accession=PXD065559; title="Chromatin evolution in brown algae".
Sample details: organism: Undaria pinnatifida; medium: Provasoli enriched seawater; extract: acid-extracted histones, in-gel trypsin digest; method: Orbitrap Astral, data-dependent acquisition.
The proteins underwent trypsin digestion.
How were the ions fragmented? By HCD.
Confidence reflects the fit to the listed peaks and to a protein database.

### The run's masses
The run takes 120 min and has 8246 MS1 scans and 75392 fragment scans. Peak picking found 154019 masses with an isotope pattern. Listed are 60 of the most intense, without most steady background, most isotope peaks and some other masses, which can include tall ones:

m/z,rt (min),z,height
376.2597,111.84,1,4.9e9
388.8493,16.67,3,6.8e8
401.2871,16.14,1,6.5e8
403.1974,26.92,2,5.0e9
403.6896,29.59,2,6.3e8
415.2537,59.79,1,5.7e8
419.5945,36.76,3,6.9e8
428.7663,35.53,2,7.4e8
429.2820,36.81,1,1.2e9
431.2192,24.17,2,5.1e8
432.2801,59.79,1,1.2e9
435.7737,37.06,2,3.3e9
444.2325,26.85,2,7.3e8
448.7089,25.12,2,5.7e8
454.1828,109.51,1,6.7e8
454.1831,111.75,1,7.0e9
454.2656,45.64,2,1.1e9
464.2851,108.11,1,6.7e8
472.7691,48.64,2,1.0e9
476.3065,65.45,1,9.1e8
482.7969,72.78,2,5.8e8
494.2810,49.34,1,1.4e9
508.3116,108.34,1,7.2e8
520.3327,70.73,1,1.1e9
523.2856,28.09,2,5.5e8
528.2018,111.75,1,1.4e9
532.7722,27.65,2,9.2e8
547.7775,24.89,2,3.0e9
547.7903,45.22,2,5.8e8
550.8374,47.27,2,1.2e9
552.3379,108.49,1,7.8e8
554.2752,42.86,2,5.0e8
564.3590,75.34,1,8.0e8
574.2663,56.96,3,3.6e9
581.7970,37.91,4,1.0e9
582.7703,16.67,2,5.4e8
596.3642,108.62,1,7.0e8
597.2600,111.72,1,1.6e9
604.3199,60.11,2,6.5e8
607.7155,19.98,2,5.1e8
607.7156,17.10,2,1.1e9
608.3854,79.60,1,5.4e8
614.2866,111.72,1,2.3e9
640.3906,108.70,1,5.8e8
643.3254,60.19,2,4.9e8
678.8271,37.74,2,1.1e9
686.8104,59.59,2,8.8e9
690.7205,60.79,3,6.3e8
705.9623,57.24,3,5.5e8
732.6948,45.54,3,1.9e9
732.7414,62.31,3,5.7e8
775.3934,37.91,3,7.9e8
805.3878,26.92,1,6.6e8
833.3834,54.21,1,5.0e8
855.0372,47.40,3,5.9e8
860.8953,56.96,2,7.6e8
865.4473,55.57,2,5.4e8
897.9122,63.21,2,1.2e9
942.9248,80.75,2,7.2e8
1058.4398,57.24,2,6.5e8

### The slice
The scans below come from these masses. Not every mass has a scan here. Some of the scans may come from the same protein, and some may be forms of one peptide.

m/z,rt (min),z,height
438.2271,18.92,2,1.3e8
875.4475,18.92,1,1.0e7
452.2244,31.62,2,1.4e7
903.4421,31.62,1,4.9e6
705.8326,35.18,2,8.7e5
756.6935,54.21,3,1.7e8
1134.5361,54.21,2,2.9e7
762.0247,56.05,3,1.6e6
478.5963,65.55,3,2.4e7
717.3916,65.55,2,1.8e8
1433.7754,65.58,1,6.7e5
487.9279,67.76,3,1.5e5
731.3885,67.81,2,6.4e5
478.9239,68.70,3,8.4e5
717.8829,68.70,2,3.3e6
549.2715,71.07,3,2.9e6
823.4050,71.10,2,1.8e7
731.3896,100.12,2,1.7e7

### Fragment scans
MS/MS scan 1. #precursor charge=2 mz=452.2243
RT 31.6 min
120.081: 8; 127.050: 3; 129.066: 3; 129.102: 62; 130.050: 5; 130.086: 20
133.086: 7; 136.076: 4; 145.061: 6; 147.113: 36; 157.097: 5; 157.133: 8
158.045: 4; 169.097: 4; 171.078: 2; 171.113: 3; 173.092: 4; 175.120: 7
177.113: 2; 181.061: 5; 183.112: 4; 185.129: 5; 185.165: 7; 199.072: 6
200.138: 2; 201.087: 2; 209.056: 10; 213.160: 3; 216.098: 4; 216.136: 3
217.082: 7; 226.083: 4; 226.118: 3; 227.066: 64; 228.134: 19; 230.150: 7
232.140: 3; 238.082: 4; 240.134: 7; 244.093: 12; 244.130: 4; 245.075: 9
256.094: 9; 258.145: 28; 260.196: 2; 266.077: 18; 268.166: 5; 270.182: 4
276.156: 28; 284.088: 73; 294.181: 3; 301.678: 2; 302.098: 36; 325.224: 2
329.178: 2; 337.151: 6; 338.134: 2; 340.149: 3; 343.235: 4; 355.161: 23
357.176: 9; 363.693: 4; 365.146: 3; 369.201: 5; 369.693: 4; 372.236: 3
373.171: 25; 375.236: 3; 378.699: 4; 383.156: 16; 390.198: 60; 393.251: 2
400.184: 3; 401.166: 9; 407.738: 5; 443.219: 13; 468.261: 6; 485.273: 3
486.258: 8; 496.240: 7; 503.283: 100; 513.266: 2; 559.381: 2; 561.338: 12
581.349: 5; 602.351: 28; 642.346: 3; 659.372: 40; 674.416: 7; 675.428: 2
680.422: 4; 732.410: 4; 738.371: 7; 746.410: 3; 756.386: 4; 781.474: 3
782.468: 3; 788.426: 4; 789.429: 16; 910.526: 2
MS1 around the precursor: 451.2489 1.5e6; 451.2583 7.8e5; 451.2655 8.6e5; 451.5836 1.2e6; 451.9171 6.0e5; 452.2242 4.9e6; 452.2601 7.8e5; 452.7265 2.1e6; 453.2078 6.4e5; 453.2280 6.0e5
Fragment annotation: y1 at 147.113; y2 at 276.156; y3 at 390.198; y4 at 503.283; y5 at 602.351; y5^2 at 301.678; y6 at 659.372; y7 at 746.410; b1 at 158.045; b2 at 245.075; b3 at 302.098; b4 at 401.166; y1-H2O at 129.102; y1-NH3 at 130.086; y2-H2O at 258.145; y3-NH3 at 373.171; y4-H2O at 485.273; y4-NH3 at 486.258; y6-NH3 at 642.346; b2-H2O at 227.066; b3-H2O at 284.088; b4-H2O at 383.156; b5-H2O at 496.240; a1 at 130.050; a2 at 217.082; p-H2O^2 at 443.219; SG-H2O internal at 127.050; SG internal at 145.061; GV internal at 157.097; VI-CO internal at 185.165; IN-CO internal at 200.138; VI internal at 213.160; NE-CO internal at 216.098; NE-H2O internal at 226.083; SGV-H2O internal at 226.118; IN internal at 228.134; NE internal at 244.093; SGV internal at 244.130; GVI internal at 270.182; INE internal at 357.176
Call: (+27.99)-ESGVINEK
Confidence: 85%
Alternative assignments: anything else (15%)
From: ATP synthase subunit beta (atpB, A0A6B7ILI1, Scytosiphon promiscuus)

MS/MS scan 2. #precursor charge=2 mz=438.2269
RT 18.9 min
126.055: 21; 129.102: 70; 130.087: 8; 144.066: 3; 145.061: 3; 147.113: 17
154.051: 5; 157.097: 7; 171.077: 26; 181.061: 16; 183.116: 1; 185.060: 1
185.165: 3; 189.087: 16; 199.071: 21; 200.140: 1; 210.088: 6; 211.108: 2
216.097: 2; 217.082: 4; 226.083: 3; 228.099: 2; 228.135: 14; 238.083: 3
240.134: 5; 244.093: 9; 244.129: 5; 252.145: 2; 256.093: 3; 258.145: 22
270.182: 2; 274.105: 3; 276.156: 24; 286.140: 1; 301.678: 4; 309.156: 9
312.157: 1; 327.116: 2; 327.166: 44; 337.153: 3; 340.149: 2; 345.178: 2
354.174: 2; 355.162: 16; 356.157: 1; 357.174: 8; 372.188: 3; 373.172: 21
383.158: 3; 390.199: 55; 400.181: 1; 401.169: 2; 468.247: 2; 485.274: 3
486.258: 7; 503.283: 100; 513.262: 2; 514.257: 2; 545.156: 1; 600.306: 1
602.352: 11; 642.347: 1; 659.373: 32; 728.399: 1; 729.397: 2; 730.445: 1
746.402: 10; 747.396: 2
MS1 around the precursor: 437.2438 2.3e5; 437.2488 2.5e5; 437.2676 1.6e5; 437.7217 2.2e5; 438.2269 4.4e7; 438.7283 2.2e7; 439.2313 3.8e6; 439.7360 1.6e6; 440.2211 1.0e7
Against scan 1, this peptide measures about 27.99 Da lighter. The peaks in common include that scan's y1, y2, y3, y4, y5, y5^2, y6 and y7. Shifted by that mass: scan 1's b2 to 217.082, b3 to 274.105, b4 to 373.172.
Fragment annotation: y1 at 147.113; y2 at 276.156; y3 at 390.199; y4 at 503.283; y4^2 at 252.145; y5 at 602.352; y5^2 at 301.678; y6 at 659.373; y7 at 746.402; b2 at 217.082; b3 at 274.105; b4 at 373.172; b5 at 486.258; b6 at 600.306; y1-H2O at 129.102; y1-NH3 at 130.087; y2-H2O at 258.145; y3-H2O at 372.188; y4-H2O at 485.274; y6-NH3 at 642.347; y7-H2O at 728.399; b2-H2O at 199.071; b3-H2O at 256.093; b4-H2O at 355.162; b5-H2O at 468.247; a2 at 189.087; a4 at 345.178; SG internal at 145.061; GV internal at 157.097; IN-CO internal at 200.140; NE-CO internal at 216.097; NE-H2O internal at 226.083; IN internal at 228.135; NE internal at 244.093; SGV internal at 244.129; GVI internal at 270.182
Call: ESGVINEK
Confidence: 99%
Alternative assignments: nothing close
From: ATP synthase subunit beta (atpB, A0A6B7ILI1, Scytosiphon promiscuus)

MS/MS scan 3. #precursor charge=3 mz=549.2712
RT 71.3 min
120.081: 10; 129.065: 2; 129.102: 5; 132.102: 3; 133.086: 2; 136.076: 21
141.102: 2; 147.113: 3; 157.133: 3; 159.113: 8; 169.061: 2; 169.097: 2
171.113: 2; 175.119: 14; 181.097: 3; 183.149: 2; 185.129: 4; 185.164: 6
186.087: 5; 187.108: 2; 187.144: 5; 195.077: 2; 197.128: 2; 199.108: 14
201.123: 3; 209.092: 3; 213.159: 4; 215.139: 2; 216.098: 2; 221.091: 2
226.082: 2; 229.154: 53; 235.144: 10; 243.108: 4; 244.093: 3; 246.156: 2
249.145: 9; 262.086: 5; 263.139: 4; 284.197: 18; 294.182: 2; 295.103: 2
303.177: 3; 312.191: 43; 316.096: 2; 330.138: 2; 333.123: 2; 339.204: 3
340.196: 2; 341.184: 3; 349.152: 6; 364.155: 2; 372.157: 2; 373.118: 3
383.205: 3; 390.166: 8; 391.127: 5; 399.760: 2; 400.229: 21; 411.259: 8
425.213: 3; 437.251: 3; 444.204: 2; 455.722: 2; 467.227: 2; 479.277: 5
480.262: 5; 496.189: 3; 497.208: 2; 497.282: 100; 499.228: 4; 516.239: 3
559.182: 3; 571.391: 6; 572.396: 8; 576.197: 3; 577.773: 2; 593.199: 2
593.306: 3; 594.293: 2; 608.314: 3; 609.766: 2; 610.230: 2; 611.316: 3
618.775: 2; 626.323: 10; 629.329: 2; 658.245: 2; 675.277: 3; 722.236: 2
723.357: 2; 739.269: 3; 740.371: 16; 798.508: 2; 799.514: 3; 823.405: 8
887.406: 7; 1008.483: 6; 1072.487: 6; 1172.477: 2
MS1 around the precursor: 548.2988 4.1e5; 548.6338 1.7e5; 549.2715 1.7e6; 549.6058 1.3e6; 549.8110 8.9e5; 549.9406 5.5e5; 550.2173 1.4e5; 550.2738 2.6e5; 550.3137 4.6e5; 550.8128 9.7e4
Fragment annotation: y1 at 175.119; y2 at 246.156; y3 at 303.177; y4 at 400.229; y5 at 497.282; y5^2 at 249.145; y6 at 626.323; y7 at 740.371; y8 at 887.406; y8^2 at 444.204; y10 at 1072.487; b2 at 199.108; b3 at 312.191; b4 at 411.259; y4-NH3 at 383.205; y6-H2O at 608.314; y9-H2O^2 at 499.228; y10-CH4SO at 1008.483; y11-NH3^2 at 609.766; b2-H2O at 181.097; b3-H2O at 294.182; a2 at 171.113; a3 at 284.197; p^2 at 823.405; GA internal at 129.065; AL-CO internal at 157.133; AL internal at 185.129; LV-CO internal at 185.164; GQ internal at 186.087; LV internal at 213.159; NE-CO internal at 216.098; YG internal at 221.091; NE-H2O internal at 226.082; VY-CO internal at 235.144; NE internal at 244.093; M(+15.99)N internal at 262.086; VY internal at 263.139; GQM(+15.99) internal at 333.123; YGQ internal at 349.152; M(+15.99)NE-H2O internal at 373.118; M(+15.99)NE internal at 391.127; YGQM(+15.99) internal at 496.189; Y immonium at 136.076
Call: (+27.99)-VALVYGQM(+15.99)NEPPGAR
Confidence: 85%
Alternative assignments: anything else (15%)
From: ATP synthase subunit beta (atpB, A0A6B7ILI1, Scytosiphon promiscuus)

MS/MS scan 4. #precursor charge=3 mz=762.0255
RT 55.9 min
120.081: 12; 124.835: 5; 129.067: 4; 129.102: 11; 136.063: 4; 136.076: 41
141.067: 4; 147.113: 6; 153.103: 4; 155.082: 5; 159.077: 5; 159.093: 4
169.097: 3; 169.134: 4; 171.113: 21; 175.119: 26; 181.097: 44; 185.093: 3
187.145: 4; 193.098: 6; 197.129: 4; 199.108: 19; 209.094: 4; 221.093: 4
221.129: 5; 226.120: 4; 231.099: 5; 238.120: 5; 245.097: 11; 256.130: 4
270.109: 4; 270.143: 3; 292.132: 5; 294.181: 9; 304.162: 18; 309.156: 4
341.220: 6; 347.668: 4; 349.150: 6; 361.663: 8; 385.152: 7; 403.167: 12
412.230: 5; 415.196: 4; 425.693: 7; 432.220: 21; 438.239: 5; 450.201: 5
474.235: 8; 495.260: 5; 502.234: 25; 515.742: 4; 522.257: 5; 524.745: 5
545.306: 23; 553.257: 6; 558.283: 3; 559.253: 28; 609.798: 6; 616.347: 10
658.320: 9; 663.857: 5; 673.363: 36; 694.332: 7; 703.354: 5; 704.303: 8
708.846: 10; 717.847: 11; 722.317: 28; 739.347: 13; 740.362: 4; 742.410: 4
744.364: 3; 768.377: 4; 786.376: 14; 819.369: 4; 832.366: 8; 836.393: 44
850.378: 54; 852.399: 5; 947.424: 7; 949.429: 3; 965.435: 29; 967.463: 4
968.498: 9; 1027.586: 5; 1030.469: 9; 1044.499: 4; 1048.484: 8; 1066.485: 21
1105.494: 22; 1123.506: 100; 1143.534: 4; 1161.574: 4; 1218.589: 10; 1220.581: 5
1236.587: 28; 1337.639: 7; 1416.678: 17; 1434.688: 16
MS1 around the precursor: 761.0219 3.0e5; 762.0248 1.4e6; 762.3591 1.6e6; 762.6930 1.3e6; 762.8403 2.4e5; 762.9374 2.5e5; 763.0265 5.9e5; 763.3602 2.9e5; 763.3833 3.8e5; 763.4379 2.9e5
Fragment annotation: y1 at 175.119; y2 at 304.162; y3 at 432.220; y4 at 545.306; y5 at 616.347; y6 at 673.363; y7 at 836.393; y8 at 965.435; y9 at 1066.485; y10 at 1123.506; y11 at 1236.587; y12 at 1337.639; y13 at 1434.688; y13^2 at 717.847; b2 at 245.097; b4 at 403.167; b5 at 502.234; b6 at 559.253; b7 at 722.317; b8 at 850.378; b9 at 947.424; b10 at 1048.484; b11 at 1161.574; b12 at 1218.589; y3-NH3 at 415.196; y7-NH3 at 819.369; y9-H2O^2 at 524.745; y10-H2O at 1105.494; y10-H2O^2 at 553.257; y11-H2O^2 at 609.798; y13-H2O at 1416.678; y13-H2O^2 at 708.846; b2-CH4SO at 181.097; b4-H2O at 385.152; b6-CH4SO at 495.260; b7-CH4SO at 658.320; b7-H2O at 704.303; b8-CH4SO at 786.376; b8-H2O at 832.366; b10-H2O at 1030.469; b11-H2O at 1143.534; a5 at 474.235; GA internal at 129.067; SA-H2O internal at 141.067; SA internal at 159.077; AV internal at 171.113; PS internal at 185.093; GY-CO internal at 193.098; PT internal at 199.108; GY internal at 221.093; QP internal at 226.120; TE internal at 231.099; PSA-H2O internal at 238.120; PSA internal at 256.130; YQ internal at 292.132; GYQ internal at 349.150; Y immonium at 136.076
Call: M(+15.99)PSAVGYQPTLGTEM(+31.99)GALQER
Confidence: 90%
Alternative assignments: nothing close
From: ATP synthase subunit beta (atpB, A0A6B7ILI1, Scytosiphon promiscuus)

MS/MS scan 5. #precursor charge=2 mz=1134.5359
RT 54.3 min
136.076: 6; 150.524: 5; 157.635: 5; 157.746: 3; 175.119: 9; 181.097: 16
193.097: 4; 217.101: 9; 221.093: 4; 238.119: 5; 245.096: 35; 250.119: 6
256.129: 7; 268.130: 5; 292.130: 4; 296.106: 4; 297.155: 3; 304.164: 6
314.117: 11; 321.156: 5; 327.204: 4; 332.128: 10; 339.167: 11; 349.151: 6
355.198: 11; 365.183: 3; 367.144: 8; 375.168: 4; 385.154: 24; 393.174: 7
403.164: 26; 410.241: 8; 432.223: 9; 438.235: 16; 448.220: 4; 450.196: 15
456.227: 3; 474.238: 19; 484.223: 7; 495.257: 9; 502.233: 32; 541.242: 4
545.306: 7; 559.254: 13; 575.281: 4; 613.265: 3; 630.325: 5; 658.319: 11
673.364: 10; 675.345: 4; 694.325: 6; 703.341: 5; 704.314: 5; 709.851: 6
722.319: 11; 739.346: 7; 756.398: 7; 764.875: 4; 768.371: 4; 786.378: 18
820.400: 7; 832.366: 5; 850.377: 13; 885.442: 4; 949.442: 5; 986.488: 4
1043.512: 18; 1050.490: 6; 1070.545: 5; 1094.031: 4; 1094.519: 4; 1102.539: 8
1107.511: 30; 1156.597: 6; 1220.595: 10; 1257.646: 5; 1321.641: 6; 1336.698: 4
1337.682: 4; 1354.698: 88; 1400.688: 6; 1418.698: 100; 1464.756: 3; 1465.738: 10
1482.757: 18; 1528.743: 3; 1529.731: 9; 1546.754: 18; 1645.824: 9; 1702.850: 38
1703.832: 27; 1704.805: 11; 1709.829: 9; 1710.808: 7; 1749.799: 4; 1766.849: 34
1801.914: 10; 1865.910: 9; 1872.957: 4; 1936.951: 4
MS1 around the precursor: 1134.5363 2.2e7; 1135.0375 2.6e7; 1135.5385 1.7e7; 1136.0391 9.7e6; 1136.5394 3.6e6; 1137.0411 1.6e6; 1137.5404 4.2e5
Against scan 4, this peptide measures about 16.00 Da lighter. Shared peaks include that scan's b6, b7, b8, y1, y2, y3, y4 and y6. Shifted by that mass: scan 4's y7 to 820.400, y8 to 949.442, y9 to 1050.490, y10 to 1107.511, y11 to 1220.595.
Fragment annotation: y1 at 175.119; y2 at 304.164; y3 at 432.223; y4 at 545.306; y6 at 673.364; y7 at 820.400; y8 at 949.442; y9 at 1050.490; y10 at 1107.511; y11 at 1220.595; y12 at 1321.641; y13 at 1418.698; y13^2 at 709.851; y14 at 1546.754; y15 at 1709.829; y16 at 1766.849; y17 at 1865.910; y18 at 1936.951; b2 at 245.096; b3 at 332.128; b4 at 403.164; b5 at 502.233; b6 at 559.254; b7 at 722.319; b8 at 850.377; y7-CH4SO at 756.398; y8-CH4SO at 885.442; y9-CH4SO at 986.488; y10-CH4SO at 1043.512; y11-CH4SO at 1156.597; y12-CH4SO at 1257.646; y13-CH4SO at 1354.698; y13-H2O at 1400.688; y14-CH4SO at 1482.757; y14-H2O at 1528.743; y14-NH3 at 1529.731; y14-H2O^2 at 764.875; y15-CH4SO at 1645.824; y16-CH4SO at 1702.850; y16-NH3 at 1749.799; y17-CH4SO at 1801.914; y18-CH4SO at 1872.957; b2-CH4SO at 181.097; b3-CH4SO at 268.130; b3-H2O at 314.117; b4-CH4SO at 339.167; b4-H2O at 385.154; b5-CH4SO at 438.235; b5-H2O at 484.223; b6-CH4SO at 495.257; b6-H2O at 541.242; b7-CH4SO at 658.319; b7-H2O at 704.314; b8-CH4SO at 786.378; b8-H2O at 832.366; a2 at 217.101; a4 at 375.168; a5 at 474.238; a7 at 694.325; p-CH4SO^2 at 1102.539; GY-CO internal at 193.097; GY internal at 221.093; PSA-H2O internal at 238.119; PSA internal at 256.129; YQ internal at 292.130; GYQ internal at 349.151; PSAV internal at 355.198; VGYQ internal at 448.220; PSAVGY internal at 575.281; Y immonium at 136.076
Call: M(+15.99)PSAVGYQPTLGTEM(+15.99)GALQER
Confidence: 99%
Alternative assignments: nothing close
From: ATP synthase subunit beta (atpB, A0A6B7ILI1, Scytosiphon promiscuus)

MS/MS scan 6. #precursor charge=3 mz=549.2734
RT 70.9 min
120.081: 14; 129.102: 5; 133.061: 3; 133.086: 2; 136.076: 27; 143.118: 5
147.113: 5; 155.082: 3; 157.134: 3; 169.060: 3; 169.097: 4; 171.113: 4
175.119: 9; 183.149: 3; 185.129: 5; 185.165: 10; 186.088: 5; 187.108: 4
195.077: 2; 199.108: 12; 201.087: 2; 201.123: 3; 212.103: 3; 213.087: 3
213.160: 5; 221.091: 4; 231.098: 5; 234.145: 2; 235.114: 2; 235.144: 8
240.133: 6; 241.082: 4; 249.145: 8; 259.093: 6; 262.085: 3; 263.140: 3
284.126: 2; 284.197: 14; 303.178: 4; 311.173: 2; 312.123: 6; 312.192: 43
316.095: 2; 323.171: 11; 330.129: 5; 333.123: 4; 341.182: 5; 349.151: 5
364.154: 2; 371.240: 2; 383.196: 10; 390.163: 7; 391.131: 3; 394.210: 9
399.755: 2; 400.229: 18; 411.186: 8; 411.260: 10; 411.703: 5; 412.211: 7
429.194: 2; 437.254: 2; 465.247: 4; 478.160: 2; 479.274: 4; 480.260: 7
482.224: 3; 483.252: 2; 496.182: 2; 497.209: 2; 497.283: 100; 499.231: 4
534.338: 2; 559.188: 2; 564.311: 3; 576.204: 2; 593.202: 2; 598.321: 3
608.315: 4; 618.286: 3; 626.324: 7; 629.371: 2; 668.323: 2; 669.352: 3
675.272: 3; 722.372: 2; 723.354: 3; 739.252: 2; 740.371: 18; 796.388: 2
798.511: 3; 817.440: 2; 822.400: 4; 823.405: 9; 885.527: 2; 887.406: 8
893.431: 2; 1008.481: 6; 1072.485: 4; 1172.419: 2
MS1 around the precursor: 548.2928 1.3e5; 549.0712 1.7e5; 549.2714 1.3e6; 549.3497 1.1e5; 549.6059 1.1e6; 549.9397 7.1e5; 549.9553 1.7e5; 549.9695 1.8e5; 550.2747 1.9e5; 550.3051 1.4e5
Same precursor as scan 3 and at about the same time. Shared peaks include that scan's y3, y4, y5, y5^2, y6, y7, y8 and y10.
Fragment annotation: y1 at 175.119; y3 at 303.178; y4 at 400.229; y5 at 497.283; y5^2 at 249.145; y6 at 626.324; y7 at 740.371; y8 at 887.406; y10 at 1072.485; b2 at 199.108; b3 at 312.192; b4 at 411.260; y5-NH3 at 480.260; y6-H2O at 608.315; y9-H2O^2 at 499.231; y10-CH4SO at 1008.481; a2 at 171.113; a3 at 284.197; p^2 at 823.405; PG internal at 155.082; AL-CO internal at 157.134; AL internal at 185.129; LV-CO internal at 185.165; GQ internal at 186.088; LV internal at 213.160; YG internal at 221.091; VY-CO internal at 235.144; M(+15.99)N internal at 262.085; VY internal at 263.140; PPGA internal at 323.171; GQM(+15.99) internal at 333.123; YGQ internal at 349.151; M(+15.99)NE internal at 391.131; Y immonium at 136.076
Call: (+27.99)-VALVYGQM(+15.99)NEPPGAR
Confidence: 85%
Alternative assignments: anything else (15%)
From: ATP synthase subunit beta (atpB, A0A6B7ILI1, Scytosiphon promiscuus)

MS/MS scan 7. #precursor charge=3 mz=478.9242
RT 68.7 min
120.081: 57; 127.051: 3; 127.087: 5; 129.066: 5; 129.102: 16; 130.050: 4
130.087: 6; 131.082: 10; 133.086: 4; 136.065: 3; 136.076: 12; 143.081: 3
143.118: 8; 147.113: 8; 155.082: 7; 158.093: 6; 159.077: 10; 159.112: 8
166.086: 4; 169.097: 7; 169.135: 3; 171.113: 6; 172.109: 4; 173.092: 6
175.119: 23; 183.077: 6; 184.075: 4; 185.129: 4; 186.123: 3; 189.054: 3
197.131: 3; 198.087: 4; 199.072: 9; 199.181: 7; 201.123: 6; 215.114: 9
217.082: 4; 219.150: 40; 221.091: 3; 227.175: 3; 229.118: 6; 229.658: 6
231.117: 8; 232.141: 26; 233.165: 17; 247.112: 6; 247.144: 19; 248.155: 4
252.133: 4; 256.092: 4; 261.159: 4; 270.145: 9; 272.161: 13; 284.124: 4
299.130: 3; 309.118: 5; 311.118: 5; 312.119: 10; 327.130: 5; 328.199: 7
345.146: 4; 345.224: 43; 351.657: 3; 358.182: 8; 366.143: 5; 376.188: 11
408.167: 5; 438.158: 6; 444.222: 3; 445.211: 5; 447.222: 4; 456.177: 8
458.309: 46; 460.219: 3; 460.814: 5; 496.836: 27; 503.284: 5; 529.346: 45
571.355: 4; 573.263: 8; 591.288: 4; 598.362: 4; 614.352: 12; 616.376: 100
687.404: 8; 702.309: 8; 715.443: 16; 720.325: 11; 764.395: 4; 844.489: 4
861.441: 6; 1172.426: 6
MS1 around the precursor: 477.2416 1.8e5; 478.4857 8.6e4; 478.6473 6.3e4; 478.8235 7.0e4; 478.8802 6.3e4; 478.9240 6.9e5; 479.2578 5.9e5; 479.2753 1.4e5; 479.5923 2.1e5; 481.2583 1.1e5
Fragment annotation: y1 at 175.119; y2 at 232.141; y3 at 345.224; y4 at 458.309; y4^2 at 229.658; y5 at 529.346; y6 at 616.376; y7 at 715.443; y8 at 844.489; b2 at 247.144; b3 at 376.188; b4 at 447.222; b7 at 720.325; y1-NH3 at 158.093; y2-NH3 at 215.114; y3-NH3 at 328.199; y6-H2O at 598.362; b6-H2O at 573.263; b7-H2O at 702.309; a2 at 219.150; AG internal at 129.066; SA-CO internal at 131.082; LG-CO internal at 143.118; SA internal at 159.077; LG internal at 171.113; AL internal at 185.129; SE-H2O internal at 199.072; LL-CO internal at 199.181; VQ(+0.98)-CO internal at 201.123; SE internal at 217.082; LL internal at 227.175; VQ(+0.98) internal at 229.118; SAL internal at 272.161; F immonium at 120.081
Call: FVQ(+0.98)AGSEVSALLGR
Confidence: 99%
Alternative assignments: nothing close
From: ATP synthase subunit beta (atpB, A0A6B7ILI1, Scytosiphon promiscuus)

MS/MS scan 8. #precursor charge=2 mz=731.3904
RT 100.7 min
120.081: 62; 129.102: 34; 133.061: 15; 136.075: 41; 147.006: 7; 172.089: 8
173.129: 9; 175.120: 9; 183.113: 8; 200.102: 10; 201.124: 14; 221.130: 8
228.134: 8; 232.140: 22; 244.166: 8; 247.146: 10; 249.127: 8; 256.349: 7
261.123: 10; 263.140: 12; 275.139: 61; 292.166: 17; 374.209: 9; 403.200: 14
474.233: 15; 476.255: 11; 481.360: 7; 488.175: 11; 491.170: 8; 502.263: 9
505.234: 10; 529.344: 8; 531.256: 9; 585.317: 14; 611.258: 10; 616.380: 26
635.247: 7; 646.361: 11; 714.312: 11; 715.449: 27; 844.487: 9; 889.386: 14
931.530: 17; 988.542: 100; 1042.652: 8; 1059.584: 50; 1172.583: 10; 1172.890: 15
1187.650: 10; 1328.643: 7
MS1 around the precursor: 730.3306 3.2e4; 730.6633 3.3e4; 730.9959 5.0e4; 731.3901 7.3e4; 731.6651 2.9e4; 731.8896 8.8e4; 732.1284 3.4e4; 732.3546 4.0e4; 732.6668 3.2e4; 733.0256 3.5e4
Relative to scan 7, this peptide measures about 27.02 Da heavier. The peaks in common include scan 7's y1, y2, y5, y6, y7 and y8. Shifted by that mass: that scan's b3 to 403.200, b4 to 474.233.
Fragment annotation: y1 at 175.120; y2 at 232.140; y5 at 529.344; y6 at 616.380; y7 at 715.449; y8 at 844.487; y9 at 931.530; y10 at 988.542; y11 at 1059.584; y12 at 1187.650; b2 at 275.139; b3 at 403.200; b4 at 474.233; b5 at 531.256; y12-H2O^2 at 585.317; a2 at 247.146; QA internal at 200.102; VQ internal at 228.134; F immonium at 120.081
Call: (+27.99)-FVQAGSEVSALLGR
Confidence: 85%
Alternative assignments: anything else (15%)
From: ATP synthase subunit beta (atpB, A0A6B7ILI1, Scytosiphon promiscuus)

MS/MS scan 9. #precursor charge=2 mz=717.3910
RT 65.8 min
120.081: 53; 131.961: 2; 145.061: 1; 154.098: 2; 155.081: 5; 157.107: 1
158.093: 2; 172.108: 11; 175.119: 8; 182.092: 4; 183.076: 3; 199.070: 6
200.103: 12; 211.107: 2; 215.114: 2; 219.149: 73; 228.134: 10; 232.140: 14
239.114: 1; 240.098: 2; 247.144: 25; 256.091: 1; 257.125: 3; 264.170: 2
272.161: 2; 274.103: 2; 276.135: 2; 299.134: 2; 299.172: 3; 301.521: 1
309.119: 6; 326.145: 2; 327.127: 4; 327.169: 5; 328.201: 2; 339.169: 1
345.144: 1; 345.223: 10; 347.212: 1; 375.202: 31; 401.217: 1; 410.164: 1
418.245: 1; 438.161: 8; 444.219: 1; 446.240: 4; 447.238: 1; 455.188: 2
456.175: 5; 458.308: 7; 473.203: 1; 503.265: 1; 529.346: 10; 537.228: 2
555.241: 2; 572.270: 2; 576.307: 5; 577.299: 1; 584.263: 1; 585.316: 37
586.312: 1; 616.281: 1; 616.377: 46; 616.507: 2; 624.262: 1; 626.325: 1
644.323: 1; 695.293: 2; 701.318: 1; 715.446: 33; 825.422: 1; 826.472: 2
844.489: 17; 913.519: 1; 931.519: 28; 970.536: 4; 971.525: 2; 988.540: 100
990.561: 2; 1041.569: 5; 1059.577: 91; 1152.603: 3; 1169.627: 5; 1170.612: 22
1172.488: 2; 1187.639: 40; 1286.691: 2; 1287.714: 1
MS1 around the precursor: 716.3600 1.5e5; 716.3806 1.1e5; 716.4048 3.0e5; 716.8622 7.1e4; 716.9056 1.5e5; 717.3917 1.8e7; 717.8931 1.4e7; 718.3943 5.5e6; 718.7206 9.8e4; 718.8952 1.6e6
Against scan 7, the neutral mass is about 0.98 Da lighter. Shared peaks include that scan's y1, y2, y3, y4, y5, y6, y7 and y8. Shifted by that mass: that scan's b3 to 375.202, b4 to 446.240.
Fragment annotation: y1 at 175.119; y2 at 232.140; y3 at 345.223; y4 at 458.308; y5 at 529.346; y6 at 616.377; y7 at 715.446; y8 at 844.489; y9 at 931.519; y10 at 988.540; y11 at 1059.577; y12 at 1187.639; b2 at 247.144; b3 at 375.202; b4 at 446.240; b5 at 503.265; y1-H2O at 157.107; y1-NH3 at 158.093; y2-NH3 at 215.114; y3-NH3 at 328.201; y8-H2O at 826.472; y10-H2O at 970.536; y11-H2O at 1041.569; y12-H2O at 1169.627; y12-NH3 at 1170.612; y12-H2O^2 at 585.316; b7-H2O at 701.318; a2 at 219.149; a4 at 418.245; GS internal at 145.061; QA-CO internal at 172.108; QA internal at 200.103; VQ internal at 228.134; GSE-H2O internal at 256.091; QAG internal at 257.125; SAL internal at 272.161; GSE internal at 274.103; VQA internal at 299.172; F immonium at 120.081
Call: FVQAGSEVSALLGR
Confidence: 99%
Alternative assignments: nothing close
From: ATP synthase subunit beta (atpB, A0A6B7ILI1, Scytosiphon promiscuus)

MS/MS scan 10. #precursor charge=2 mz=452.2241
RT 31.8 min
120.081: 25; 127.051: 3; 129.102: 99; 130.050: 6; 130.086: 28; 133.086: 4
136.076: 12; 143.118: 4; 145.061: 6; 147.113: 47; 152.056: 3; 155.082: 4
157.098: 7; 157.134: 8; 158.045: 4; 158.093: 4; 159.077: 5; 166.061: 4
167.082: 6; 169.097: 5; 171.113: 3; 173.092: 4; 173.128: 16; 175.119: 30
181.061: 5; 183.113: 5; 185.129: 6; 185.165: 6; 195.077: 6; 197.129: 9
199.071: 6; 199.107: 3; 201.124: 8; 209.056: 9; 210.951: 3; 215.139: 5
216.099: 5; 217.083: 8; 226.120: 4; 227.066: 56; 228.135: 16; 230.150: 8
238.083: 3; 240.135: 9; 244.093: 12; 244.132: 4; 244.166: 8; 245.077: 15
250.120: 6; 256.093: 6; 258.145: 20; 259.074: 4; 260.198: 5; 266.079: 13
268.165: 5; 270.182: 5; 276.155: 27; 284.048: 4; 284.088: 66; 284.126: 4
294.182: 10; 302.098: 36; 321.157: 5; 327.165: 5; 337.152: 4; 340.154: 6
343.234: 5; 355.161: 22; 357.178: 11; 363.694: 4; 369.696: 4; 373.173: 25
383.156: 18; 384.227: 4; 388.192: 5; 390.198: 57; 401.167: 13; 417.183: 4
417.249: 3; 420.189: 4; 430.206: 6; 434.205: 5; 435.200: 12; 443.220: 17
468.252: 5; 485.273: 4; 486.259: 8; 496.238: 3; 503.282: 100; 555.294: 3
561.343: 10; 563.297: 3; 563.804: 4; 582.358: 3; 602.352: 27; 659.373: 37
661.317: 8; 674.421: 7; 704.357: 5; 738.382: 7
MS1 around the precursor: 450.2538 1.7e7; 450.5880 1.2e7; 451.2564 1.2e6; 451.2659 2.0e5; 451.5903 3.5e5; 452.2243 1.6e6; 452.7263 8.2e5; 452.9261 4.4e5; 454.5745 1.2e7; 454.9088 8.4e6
Same precursor as scan 1 and at about the same time. Recurring here: scan 1's b3, b4, y1, y2, y3, y4, y5 and y6.
Fragment annotation: y1 at 147.113; y2 at 276.155; y3 at 390.198; y4 at 503.282; y5 at 602.352; y6 at 659.373; b1 at 158.045; b2 at 245.077; b3 at 302.098; b4 at 401.167; y1-H2O at 129.102; y1-NH3 at 130.086; y2-H2O at 258.145; y3-NH3 at 373.173; y4-H2O at 485.273; y4-NH3 at 486.259; b2-H2O at 227.066; b3-H2O at 284.088; b4-H2O at 383.156; b5-H2O at 496.238; a1 at 130.050; a2 at 217.083; p-H2O^2 at 443.220; SG-H2O internal at 127.051; SG internal at 145.061; GV internal at 157.098; NE-CO internal at 216.099; SGV-H2O internal at 226.120; IN internal at 228.135; NE internal at 244.093; SGV internal at 244.132; GVI internal at 270.182; INE internal at 357.178; GVIN internal at 384.227
Call: (+27.99)-ESGVINEK
Confidence: 85%
Alternative assignments: anything else (15%)
From: ATP synthase subunit beta (atpB, A0A6B7ILI1, Scytosiphon promiscuus)

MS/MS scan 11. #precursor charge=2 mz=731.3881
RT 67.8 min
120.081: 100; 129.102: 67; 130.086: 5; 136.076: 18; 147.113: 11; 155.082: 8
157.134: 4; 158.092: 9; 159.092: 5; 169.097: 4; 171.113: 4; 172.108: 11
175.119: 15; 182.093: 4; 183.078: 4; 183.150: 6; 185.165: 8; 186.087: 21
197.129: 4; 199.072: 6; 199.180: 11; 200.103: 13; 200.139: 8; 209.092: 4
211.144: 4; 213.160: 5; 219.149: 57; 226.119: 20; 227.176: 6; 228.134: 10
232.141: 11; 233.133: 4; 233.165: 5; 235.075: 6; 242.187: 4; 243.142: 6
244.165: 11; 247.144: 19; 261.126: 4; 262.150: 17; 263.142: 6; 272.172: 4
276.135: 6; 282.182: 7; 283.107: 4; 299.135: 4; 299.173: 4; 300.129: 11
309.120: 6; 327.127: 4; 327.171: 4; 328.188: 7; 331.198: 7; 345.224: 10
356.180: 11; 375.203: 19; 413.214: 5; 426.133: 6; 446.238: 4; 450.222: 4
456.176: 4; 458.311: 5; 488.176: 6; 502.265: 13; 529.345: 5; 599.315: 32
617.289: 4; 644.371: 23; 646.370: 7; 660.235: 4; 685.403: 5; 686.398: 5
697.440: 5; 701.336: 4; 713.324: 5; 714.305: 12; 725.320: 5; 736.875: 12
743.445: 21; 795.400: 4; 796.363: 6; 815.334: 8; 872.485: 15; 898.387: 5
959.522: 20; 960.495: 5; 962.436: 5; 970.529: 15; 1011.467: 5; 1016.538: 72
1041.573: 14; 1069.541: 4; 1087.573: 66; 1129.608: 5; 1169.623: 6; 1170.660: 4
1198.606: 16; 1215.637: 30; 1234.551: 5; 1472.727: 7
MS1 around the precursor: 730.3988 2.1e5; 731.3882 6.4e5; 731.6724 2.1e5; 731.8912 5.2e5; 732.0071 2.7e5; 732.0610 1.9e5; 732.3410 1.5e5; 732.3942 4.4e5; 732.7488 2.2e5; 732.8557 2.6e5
The same precursor as scan 8, but 33 min earlier. A modification may sit on another residue here, which would move the fragments between the two sites. Recurring here: scan 8's y1, y2 and y5.
Fragment annotation: y1 at 175.119; y2 at 232.141; y3 at 345.224; y4 at 458.311; y5 at 529.345; y6 at 644.371; y7 at 743.445; y8 at 872.485; y9 at 959.522; y10 at 1016.538; y11 at 1087.573; y12 at 1215.637; b2 at 247.144; b3 at 375.203; b4 at 446.238; y1-NH3 at 158.092; y12-NH3 at 1198.606; y12-H2O^2 at 599.315; b7-H2O at 701.336; a2 at 219.149; LG internal at 171.113; QA-CO internal at 172.108; LL-CO internal at 199.180; QA internal at 200.103; VQ-CO internal at 200.139; LL internal at 227.176; VQ internal at 228.134; VQA internal at 299.173; F immonium at 120.081
Call: FVQAGSEVS(+27.99)ALLGR
Confidence: 90%
Alternative assignments: nothing close
From: ATP synthase subunit beta (atpB, A0A6B7ILI1, Scytosiphon promiscuus)

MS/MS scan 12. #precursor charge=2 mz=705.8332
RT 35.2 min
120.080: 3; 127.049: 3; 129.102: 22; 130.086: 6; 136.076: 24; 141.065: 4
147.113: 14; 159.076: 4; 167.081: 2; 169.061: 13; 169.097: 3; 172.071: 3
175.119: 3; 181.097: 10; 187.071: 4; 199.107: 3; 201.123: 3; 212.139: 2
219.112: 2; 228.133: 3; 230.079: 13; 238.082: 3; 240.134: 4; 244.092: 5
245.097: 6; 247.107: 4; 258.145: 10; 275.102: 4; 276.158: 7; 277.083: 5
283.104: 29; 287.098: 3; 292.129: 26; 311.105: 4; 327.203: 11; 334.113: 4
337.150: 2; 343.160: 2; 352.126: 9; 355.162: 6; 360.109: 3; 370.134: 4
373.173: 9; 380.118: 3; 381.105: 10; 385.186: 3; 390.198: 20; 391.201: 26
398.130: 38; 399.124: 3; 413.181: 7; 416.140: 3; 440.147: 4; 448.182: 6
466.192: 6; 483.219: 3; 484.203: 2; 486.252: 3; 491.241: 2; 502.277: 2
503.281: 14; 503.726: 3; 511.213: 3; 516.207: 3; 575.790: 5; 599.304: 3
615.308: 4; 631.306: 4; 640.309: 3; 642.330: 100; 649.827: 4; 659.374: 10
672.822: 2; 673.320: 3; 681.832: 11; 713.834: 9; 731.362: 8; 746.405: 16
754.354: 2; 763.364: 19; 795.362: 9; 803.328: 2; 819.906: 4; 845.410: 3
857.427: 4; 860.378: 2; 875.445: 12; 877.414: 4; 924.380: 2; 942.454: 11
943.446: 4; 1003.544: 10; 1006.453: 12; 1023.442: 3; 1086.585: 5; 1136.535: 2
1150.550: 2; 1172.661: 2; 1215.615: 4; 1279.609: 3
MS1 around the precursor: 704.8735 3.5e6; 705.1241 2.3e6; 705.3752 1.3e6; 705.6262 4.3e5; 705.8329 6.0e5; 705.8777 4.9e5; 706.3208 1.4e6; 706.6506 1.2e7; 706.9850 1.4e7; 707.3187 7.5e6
Relative to scan 2, the neutral mass is about 535.21 Da heavier. Recurring here: scan 2's y1, y2, y3, y4, y6 and y7.
Fragment annotation: y1 at 147.113; y2 at 276.158; y3 at 390.198; y4 at 503.281; y6 at 659.374; y7 at 746.405; y8 at 875.445; y9 at 1003.544; y9^2 at 502.277; y10^2 at 575.790; y11 at 1279.609; y11^2 at 640.309; y1-H2O at 129.102; y1-NH3 at 130.086; y2-H2O at 258.145; y3-NH3 at 373.173; y4-NH3 at 486.252; y8-H2O at 857.427; y10-CH4SO at 1086.585; y11-CH4SO at 1215.615; y11-H2O^2 at 631.306
Call: MEM(+15.99)KESGVINEK
Confidence: 90%
Alternative assignments: M(+15.99)EMKESGVINEK (10%)
From: ATP synthase subunit beta (atpB, A0A6B7ILI1, Scytosiphon promiscuus)

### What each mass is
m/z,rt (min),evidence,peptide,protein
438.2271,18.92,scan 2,ESGVINEK,atpB
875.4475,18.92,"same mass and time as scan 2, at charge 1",ESGVINEK,atpB
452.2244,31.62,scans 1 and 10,(+27.99)-ESGVINEK,atpB
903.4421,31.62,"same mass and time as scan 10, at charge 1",(+27.99)-ESGVINEK,atpB
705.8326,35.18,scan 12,MEM(+15.99)KESGVINEK (site uncertain),atpB
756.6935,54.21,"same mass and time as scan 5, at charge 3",M(+15.99)PSAVGYQPTLGTEM(+15.99)GALQER,atpB
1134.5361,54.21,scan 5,M(+15.99)PSAVGYQPTLGTEM(+15.99)GALQER,atpB
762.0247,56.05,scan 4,M(+15.99)PSAVGYQPTLGTEM(+31.99)GALQER,atpB
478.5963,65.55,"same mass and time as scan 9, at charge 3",FVQAGSEVSALLGR,atpB
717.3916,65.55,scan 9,FVQAGSEVSALLGR,atpB
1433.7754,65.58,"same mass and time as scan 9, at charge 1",FVQAGSEVSALLGR,atpB
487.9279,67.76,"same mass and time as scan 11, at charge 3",FVQAGSEVS(+27.99)ALLGR,atpB
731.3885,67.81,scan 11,FVQAGSEVS(+27.99)ALLGR,atpB
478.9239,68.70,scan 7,FVQ(+0.98)AGSEVSALLGR,atpB
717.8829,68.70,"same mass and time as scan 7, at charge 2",FVQ(+0.98)AGSEVSALLGR,atpB
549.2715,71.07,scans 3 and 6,(+27.99)-VALVYGQM(+15.99)NEPPGAR,atpB
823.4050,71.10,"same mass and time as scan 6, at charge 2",(+27.99)-VALVYGQM(+15.99)NEPPGAR,atpB
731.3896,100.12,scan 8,(+27.99)-FVQAGSEVSALLGR,atpB

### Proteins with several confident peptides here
- Scans 1, 2, 3, 4, 5, 6, 7, 8, 9, 10, 11 and 12: 5 peptides of ATP synthase subunit beta (atpB, A0A6B7ILI1, Scytosiphon promiscuus). These scans cover residues 203-214, 221-235 and 267-301 of its 481 residues.